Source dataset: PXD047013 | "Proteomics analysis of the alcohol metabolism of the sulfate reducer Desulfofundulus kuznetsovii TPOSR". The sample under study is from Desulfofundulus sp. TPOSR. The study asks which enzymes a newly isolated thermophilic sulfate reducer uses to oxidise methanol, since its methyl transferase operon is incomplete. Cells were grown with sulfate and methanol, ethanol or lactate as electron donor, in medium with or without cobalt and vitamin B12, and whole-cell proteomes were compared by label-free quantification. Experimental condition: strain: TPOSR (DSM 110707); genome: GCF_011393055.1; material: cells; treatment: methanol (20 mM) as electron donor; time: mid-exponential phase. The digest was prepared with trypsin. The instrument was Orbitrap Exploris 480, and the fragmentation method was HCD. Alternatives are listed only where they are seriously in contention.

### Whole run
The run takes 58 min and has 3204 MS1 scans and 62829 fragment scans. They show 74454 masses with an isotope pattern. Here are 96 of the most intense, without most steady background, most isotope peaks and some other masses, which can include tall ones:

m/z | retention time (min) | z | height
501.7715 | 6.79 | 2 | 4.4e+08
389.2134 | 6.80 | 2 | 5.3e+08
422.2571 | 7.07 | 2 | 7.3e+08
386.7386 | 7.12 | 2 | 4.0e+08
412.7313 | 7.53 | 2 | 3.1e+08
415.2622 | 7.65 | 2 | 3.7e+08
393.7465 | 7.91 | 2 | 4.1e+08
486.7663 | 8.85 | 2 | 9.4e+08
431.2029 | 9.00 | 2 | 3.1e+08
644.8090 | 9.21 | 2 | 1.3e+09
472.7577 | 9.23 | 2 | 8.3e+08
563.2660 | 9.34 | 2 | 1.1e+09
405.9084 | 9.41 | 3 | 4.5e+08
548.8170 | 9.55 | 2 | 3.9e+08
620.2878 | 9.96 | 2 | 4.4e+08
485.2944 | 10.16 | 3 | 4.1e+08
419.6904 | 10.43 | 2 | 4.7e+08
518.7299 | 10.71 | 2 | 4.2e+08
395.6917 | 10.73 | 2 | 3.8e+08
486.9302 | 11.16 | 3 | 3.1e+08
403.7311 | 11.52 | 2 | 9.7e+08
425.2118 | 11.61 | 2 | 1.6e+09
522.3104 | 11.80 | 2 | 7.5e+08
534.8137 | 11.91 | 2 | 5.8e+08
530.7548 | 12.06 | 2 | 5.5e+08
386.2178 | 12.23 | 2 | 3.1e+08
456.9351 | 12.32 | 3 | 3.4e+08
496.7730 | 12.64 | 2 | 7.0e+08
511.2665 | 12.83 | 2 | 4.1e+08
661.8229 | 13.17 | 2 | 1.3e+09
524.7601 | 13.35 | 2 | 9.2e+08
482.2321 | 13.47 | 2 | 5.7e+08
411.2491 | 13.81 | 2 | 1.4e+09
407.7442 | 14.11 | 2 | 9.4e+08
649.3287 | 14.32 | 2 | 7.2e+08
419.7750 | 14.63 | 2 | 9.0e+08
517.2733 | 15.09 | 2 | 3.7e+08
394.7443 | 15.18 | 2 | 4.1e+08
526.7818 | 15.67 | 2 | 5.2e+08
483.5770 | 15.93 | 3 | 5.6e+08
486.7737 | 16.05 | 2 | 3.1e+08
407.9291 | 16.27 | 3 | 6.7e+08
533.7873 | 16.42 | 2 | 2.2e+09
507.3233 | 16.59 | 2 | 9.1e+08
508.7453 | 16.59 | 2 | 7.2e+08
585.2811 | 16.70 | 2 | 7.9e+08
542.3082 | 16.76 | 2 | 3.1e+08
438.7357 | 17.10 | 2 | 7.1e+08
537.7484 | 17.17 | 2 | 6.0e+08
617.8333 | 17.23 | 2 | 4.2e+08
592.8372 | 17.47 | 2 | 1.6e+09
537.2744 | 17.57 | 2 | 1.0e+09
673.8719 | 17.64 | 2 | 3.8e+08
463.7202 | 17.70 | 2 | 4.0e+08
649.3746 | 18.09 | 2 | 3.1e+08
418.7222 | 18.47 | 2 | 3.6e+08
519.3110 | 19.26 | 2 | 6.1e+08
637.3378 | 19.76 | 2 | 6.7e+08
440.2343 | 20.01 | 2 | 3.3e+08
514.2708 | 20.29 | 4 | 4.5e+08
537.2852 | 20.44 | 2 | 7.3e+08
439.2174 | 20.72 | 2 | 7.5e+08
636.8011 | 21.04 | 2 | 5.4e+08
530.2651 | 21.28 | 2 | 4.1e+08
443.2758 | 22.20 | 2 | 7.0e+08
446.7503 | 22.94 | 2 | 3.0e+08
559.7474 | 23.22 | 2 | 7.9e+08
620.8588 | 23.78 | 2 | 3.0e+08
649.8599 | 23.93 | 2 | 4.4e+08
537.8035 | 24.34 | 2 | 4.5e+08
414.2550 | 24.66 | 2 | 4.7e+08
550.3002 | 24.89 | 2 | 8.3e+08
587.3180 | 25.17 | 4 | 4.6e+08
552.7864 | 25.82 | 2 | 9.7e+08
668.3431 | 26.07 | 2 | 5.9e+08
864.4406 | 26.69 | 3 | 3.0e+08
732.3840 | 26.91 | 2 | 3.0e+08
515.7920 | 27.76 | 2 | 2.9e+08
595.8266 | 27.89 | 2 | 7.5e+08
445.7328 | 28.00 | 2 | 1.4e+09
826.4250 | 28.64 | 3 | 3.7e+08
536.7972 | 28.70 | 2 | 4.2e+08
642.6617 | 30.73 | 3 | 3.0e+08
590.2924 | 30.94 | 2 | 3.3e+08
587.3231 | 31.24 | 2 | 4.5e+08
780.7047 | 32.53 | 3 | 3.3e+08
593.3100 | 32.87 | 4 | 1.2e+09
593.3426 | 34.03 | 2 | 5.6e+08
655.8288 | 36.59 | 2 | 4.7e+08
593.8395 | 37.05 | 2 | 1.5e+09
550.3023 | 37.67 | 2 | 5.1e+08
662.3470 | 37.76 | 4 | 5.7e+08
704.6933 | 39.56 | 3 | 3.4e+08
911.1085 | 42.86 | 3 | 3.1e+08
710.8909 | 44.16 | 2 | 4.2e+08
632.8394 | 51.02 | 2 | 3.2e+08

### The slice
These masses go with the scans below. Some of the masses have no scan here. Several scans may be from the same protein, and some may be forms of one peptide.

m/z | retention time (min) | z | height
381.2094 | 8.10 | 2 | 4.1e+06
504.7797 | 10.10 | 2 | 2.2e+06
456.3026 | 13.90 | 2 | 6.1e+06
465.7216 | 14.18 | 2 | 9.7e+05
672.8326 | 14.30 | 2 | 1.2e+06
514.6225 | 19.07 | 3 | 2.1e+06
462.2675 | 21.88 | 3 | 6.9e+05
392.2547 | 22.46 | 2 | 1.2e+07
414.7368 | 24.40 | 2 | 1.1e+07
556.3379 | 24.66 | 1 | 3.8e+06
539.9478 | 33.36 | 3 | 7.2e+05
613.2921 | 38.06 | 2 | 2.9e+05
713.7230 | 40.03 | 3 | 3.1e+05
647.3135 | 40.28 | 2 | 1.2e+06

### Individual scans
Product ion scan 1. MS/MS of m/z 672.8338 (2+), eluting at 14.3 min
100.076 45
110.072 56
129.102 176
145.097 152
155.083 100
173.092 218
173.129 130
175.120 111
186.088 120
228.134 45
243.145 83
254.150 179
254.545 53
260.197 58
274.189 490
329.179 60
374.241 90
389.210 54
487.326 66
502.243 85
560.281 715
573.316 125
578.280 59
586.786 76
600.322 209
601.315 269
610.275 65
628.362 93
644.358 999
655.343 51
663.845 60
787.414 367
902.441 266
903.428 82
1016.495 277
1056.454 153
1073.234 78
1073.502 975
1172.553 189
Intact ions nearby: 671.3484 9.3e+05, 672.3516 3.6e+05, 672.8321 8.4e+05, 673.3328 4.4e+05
What each peak is:
a2 145.097
b2-H2O 155.083
b2 173.092
y1 175.120
internal NL 228.134
b3-H2O 254.150
y2 274.189
b4 329.179
y3 389.210
y5 560.281
y11-NH3^2+ 578.280
y11^2+ 586.786
y6-H2O 655.343
y7 787.414
y8 902.441
y9 1016.495
y10-NH3 1056.454
y10 1073.502
y11 1172.553
Call: ATVGNDNLGNDVR
Certainty: 99%

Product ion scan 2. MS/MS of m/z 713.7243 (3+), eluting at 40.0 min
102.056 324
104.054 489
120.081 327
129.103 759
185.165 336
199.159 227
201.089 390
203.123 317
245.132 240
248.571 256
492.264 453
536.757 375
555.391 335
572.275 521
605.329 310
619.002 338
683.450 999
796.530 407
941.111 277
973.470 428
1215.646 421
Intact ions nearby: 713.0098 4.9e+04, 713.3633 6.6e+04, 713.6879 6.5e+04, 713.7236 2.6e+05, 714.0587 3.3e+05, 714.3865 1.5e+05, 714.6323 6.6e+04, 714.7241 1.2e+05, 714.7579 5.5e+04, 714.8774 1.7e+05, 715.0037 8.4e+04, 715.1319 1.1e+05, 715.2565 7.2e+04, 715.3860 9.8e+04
What each peak is:
immonium E 102.056
immonium F 120.081
y1-H2O 129.103
y7 683.450
y8 796.530
Call: TFETYTRNTLDLAAVPVVK with an M+1 precursor
Certainty: 55%
Also possible: MVTSPDEAAAVAAEIGAPVVIK (confidence 15%)

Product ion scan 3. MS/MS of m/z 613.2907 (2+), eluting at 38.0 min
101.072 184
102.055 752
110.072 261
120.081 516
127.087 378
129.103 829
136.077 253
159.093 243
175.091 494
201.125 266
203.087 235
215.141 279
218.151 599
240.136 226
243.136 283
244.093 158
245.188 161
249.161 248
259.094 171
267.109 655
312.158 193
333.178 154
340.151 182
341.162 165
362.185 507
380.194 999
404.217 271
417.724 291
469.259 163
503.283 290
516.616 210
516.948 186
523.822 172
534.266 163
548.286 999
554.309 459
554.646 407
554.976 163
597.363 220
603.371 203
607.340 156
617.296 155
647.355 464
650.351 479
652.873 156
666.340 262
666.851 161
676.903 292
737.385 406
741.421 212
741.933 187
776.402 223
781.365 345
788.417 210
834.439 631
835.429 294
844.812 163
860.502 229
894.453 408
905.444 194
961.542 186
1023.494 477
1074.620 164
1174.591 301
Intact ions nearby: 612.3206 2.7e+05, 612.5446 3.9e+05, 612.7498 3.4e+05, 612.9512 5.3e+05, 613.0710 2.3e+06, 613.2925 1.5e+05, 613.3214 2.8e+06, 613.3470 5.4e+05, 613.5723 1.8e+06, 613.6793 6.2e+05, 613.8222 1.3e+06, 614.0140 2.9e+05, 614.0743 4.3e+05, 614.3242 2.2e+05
What each peak is:
immonium E 102.055
immonium F 120.081
immonium W 159.093
a2 175.091
b2 203.087
y5 666.340
y6 781.365
y7 894.453
y8 1023.494
Call: AMELDFSWAR
Certainty: 90%
Likely also present: HEIPAVEELEKGPWPSFVADAK, charge 4, m/z 613.07; its peaks: y2 218.151, b2 267.109, y3 333.178, b3 380.194, y4 404.217, y5 503.283, b5 548.286, b6 647.355, y6 650.351, y7 737.385, b7 776.402, y8 834.439, b8 905.444, y11 1174.591

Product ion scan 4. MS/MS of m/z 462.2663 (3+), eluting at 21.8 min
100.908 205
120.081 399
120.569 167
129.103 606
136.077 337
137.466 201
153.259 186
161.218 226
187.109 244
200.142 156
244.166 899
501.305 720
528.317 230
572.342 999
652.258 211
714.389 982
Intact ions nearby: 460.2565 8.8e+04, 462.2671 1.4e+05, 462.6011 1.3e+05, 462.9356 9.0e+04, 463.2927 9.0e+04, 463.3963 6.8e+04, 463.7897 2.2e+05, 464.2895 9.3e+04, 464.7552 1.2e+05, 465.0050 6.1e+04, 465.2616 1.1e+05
What each peak is:
y1-H2O 129.103
b2 200.142
y2 244.166
y5 501.305
b6 528.317
y6 572.342
b8 714.389
Call: AKTGGLADVAGSLPK
Certainty: 90%

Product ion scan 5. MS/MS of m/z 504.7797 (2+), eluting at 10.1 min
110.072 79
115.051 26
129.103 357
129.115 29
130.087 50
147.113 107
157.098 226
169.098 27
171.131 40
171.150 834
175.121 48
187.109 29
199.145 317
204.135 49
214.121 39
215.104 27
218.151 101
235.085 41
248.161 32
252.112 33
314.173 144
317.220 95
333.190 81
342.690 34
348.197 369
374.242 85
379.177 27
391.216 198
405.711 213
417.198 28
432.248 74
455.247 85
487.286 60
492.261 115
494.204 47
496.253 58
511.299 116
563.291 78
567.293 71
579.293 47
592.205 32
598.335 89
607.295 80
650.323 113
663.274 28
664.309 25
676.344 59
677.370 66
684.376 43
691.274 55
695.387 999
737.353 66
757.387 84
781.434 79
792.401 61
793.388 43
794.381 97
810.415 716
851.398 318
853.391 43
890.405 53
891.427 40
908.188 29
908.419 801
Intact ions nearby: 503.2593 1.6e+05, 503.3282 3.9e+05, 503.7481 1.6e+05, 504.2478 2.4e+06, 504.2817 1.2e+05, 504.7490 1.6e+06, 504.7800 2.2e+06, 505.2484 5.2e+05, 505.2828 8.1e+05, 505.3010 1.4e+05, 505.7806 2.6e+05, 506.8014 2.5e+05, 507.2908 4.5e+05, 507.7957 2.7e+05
What each peak is:
immonium H 110.072
y1-H2O 129.103
y1-NH3 130.087
y1 147.113
a2 171.150
y2-NH3 187.109
b2 199.145
y2 204.135
internal VD 215.104
b3 314.173
y3 317.220
y7^2+ 348.197
y4 374.242
internal PSHG 379.177
y8^2+ 405.711
y9^2+ 455.247
internal PSHGI 492.261
y5 511.299
y6 598.335
y7-H2O 677.370
y7 695.387
y8-H2O 792.401
y8-NH3 793.388
y8 810.415
Call: VVDPSHGIGK
Certainty: 99%

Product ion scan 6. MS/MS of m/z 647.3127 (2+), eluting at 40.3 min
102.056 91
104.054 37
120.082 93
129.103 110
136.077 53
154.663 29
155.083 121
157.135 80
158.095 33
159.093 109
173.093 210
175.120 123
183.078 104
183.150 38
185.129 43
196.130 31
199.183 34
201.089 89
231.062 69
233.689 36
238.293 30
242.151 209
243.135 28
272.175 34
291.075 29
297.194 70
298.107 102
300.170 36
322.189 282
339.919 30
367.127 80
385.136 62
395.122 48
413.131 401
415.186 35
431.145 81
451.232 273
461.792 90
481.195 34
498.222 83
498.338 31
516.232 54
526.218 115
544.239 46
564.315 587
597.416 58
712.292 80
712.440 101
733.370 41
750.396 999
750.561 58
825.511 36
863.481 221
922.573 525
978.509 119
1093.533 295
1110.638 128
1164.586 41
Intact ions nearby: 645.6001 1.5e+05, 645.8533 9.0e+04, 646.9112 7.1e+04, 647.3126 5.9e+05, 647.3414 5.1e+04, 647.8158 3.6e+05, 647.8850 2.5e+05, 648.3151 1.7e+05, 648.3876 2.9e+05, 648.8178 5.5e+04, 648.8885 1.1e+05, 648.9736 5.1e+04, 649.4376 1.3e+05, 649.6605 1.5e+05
What each peak is:
a1 102.056
immonium F 120.082
y1-NH3 158.095
immonium W 159.093
a2 173.093
y1 175.120
b2-H2O 183.078
b2 201.089
internal DD 231.062
internal LE 243.135
internal LW-CO 272.175
b3-H2O 298.107
internal LW 300.170
y2 322.189
b4-H2O 413.131
internal ADDL 415.186
b4 431.145
y3 451.232
b5-H2O 526.218
y4 564.315
b6-H2O 712.292
y5-NH3 733.370
y5 750.396
y6 863.481
y7 978.509
y8 1093.533
y9 1164.586
Call: EADDLWLEFR
Certainty: 99%

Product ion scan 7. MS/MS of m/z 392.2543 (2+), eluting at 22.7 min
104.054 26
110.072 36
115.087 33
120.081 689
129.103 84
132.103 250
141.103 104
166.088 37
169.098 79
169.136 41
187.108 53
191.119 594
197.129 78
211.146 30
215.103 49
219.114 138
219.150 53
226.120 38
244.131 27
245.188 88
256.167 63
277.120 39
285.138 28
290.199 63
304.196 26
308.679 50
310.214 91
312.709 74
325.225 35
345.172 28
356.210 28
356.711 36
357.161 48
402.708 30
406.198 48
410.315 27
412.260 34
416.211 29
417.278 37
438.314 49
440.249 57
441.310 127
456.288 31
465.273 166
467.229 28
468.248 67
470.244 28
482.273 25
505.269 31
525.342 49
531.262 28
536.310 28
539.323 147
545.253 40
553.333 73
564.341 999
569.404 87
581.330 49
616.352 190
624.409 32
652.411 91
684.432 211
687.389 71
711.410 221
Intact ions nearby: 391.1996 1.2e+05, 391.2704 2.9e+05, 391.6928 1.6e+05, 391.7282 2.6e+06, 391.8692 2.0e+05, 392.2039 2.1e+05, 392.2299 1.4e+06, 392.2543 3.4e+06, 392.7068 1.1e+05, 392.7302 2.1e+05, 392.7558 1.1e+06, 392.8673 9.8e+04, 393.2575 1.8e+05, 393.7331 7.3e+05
What each peak is:
y1 132.103
a2 187.108
b2 215.103
y2 245.188
a4 412.260
b4 440.249
y4 441.310
b5 539.323
y5 569.404
a6 624.409
b6 652.411
y6 684.432
Call: VDKPVLL
Certainty: 99%

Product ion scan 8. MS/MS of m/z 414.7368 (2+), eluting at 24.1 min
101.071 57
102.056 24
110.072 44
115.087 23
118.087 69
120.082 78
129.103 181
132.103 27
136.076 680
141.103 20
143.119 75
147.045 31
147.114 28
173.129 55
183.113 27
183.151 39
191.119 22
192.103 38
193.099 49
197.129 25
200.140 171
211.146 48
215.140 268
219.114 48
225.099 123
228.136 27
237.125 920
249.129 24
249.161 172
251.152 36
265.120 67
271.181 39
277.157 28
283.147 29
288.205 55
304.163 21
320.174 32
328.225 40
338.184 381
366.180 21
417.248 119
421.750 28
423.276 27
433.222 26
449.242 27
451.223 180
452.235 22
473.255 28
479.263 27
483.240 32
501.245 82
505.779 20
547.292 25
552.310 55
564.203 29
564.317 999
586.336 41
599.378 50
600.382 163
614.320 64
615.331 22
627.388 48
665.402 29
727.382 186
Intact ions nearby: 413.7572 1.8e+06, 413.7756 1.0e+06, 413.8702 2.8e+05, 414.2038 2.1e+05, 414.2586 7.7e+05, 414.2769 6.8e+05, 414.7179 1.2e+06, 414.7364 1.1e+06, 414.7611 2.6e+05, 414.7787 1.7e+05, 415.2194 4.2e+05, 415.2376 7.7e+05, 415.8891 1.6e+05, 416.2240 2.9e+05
What each peak is:
immonium H 110.072
y1 118.087
immonium Y 136.076
y2-H2O 197.129
y2 215.140
a2 249.161
b2 277.157
internal LSH-H2O 320.174
y3 328.225
internal LSH 338.184
a4 473.255
b4-H2O 483.240
b4 501.245
y5 552.310
y6 665.402
Call: YLSHLPV
Certainty: 55%

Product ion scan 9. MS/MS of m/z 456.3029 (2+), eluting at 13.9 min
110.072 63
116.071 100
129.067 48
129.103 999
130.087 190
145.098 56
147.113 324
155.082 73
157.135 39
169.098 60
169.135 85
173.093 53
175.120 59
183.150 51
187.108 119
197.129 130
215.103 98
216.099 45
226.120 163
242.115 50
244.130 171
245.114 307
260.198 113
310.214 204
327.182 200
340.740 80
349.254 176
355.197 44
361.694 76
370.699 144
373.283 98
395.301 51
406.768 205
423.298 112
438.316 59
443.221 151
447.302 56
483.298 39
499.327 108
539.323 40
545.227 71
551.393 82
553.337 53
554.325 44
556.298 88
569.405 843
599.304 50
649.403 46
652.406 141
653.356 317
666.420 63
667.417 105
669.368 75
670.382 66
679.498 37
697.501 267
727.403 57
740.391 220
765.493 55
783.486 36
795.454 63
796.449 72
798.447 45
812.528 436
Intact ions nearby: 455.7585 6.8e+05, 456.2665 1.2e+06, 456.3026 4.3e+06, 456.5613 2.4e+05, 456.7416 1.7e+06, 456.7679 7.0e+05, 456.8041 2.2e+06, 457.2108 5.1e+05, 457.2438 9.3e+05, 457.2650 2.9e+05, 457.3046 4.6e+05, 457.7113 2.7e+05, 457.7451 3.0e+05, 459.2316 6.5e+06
Relative to scan 7, this peptide measures about 128.10 Da heavier. Shared peaks include scan 7's b2, b5 and b6. Shifted by that mass: scan 7's y1 to 260.198 (y2 here), y2 to 373.283 (y3 here), y4 to 569.405 (y5 here), y5 to 697.501 (y6 here), y6 to 812.528 (y7 here).
What each peak is:
y1-H2O 129.103
y1-NH3 130.087
y1 147.113
a2 187.108
b2 215.103
y2 260.198
internal PVL 310.214
y6-NH3^2+ 340.740
y6^2+ 349.254
y3 373.283
y7^2+ 406.768
internal PVLL 423.298
p-H2O^2+ 447.302
b5 539.323
y5 569.405
b6 652.406
y6 697.501
b7 765.493
y7 812.528
Call: VDKPVLLK
Certainty: 99%

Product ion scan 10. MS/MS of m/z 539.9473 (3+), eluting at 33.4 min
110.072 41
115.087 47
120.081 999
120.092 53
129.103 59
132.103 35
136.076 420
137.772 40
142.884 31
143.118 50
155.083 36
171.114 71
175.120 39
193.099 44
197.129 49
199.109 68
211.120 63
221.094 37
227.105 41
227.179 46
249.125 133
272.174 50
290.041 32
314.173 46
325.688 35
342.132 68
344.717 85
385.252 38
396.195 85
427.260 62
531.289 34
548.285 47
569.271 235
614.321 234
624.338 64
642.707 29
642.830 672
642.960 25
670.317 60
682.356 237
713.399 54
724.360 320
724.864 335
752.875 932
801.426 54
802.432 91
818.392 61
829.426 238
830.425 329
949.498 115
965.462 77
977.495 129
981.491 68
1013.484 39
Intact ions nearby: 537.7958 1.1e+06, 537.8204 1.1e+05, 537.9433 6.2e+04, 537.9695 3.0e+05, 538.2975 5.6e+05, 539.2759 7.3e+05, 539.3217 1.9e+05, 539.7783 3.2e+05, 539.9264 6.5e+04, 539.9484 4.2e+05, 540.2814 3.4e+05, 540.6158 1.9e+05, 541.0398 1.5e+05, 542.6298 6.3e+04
What each peak is:
immonium F 120.081
immonium Y 136.076
a2 143.118
b2 171.114
y1 175.120
internal GY-CO 193.099
internal GY 221.094
y2 272.174
y5^2+ 344.717
y10^2+ 614.321
y11^2+ 642.830
y12^2+ 724.360
y12^2+ M+1 724.864
y13^2+ 752.875
y7-NH3 949.498
Call: LGYGGGFYDRFLPR
Certainty: 99%

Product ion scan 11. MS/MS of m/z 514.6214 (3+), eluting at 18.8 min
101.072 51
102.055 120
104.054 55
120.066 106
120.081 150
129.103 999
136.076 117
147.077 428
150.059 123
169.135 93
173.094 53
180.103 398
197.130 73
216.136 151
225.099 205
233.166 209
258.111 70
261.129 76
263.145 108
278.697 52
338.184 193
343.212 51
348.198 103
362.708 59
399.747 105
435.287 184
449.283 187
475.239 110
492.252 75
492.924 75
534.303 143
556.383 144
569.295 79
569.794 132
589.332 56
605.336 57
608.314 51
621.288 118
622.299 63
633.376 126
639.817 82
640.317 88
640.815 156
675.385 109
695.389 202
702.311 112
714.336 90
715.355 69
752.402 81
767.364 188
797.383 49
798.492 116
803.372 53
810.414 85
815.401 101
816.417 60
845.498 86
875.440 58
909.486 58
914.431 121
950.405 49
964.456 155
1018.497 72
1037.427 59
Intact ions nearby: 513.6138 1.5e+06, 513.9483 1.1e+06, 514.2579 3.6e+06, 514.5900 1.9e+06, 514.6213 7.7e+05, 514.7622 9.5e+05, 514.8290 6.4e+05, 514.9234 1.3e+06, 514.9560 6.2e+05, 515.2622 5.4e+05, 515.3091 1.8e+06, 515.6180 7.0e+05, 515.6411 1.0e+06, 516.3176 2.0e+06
Compared with scan 5, the neutral mass is about 533.30 Da heavier. Recurring here: that scan's y7, y7^2+ and y8.
What each peak is:
y1-H2O 129.103
b2 225.099
b3 338.184
y7^2+ 348.198
b5 534.303
b6 633.376
y7 695.389
y8 810.414
y9 909.486
Call: SHLPVVVDPSHGIGK
Certainty: 90%

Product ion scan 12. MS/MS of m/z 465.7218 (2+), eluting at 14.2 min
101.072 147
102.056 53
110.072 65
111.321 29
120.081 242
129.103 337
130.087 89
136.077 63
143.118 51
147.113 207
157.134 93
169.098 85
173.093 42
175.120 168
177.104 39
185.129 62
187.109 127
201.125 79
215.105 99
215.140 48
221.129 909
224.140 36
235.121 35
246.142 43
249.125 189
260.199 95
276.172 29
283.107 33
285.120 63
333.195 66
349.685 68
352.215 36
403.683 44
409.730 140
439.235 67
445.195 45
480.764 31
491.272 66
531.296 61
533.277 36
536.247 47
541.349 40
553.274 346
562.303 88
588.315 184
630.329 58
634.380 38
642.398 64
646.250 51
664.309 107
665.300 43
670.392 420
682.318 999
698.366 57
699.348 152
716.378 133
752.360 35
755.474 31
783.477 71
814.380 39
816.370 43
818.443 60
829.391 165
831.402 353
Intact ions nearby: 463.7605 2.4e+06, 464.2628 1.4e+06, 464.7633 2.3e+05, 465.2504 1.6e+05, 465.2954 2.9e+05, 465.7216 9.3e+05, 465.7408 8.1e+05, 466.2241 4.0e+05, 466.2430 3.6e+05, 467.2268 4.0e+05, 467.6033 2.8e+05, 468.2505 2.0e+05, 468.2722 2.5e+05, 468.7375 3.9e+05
What each peak is:
immonium E 102.056
immonium F 120.081
immonium Y 136.077
y1 175.120
a2 221.129
b2 249.125
y2 276.172
y3 439.235
y4-NH3 536.247
y4 553.274
y5-H2O 664.309
y5-NH3 665.300
y5 682.318
y6 829.391
Call: TFENYTR
Certainty: 99%

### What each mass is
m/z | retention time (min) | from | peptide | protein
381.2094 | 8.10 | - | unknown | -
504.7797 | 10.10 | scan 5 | VVDPSHGIGK | 3-deoxy-D-arabinoheptulosonate-7-phosphate synthase (A0A1M6HH23)
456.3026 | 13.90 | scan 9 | VDKPVLLK | 3-deoxy-D-arabinoheptulosonate-7-phosphate synthase (A0A1M6HH23)
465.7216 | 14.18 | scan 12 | TFENYTR | 3-deoxy-D-arabinoheptulosonate-7-phosphate synthase (A0A1M6HH23)
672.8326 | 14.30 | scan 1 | ATVGNDNLGNDVR | glgA
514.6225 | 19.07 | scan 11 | SHLPVVVDPSHGIGK | 3-deoxy-D-arabinoheptulosonate-7-phosphate synthase (A0A1M6HH23)
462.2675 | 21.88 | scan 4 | AKTGGLADVAGSLPK | glgA
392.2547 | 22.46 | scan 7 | VDKPVLL | 3-deoxy-D-arabinoheptulosonate-7-phosphate synthase (A0A1M6HH23)
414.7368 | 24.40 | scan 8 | YLSHLPV (uncertain) | 3-deoxy-D-arabinoheptulosonate-7-phosphate synthase (A0A1M6HH23), if the peptide is right
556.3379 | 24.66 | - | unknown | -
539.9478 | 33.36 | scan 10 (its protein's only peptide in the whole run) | LGYGGGFYDRFLPR | 5-formyltetrahydrofolate cyclo-ligase (A0A1M6LVY5) (rests on one peptide)
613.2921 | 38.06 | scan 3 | AMELDFSWAR | glgA
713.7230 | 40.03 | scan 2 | TFETYTRNTLDLAAVPVVK with an M+1 precursor (uncertain) | a variant or close relative of 3-deoxy-D-arabinoheptulosonate-7-phosphate synthase (A0A1M6HH23), if the peptide is right
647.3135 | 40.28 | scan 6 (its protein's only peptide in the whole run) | EADDLWLEFR | Predicted nucleic acid-binding protein, contains PIN domain (A0A1M6MNL7) (rests on one peptide)

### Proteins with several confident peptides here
- Scans 1, 3 and 4: 3 peptides of Glycogen synthase (glgA, A0A1M6LL17, Desulfofundulus thermosubterraneus). These scans cover residues 19-33, 36-48 and 465-474 of its 497 residues.
- Scans 5, 7, 9, 11 and 12: 5 peptides of 3-deoxy-D-arabinoheptulosonate-7-phosphate synthase (SAMN02745219_02016, A0A1M6HH23, Desulfofundulus thermosubterraneus). These scans cover residues 200-207, 241-247 and 262-276 of its 344 residues. Scans 2 and 8 may belong here too.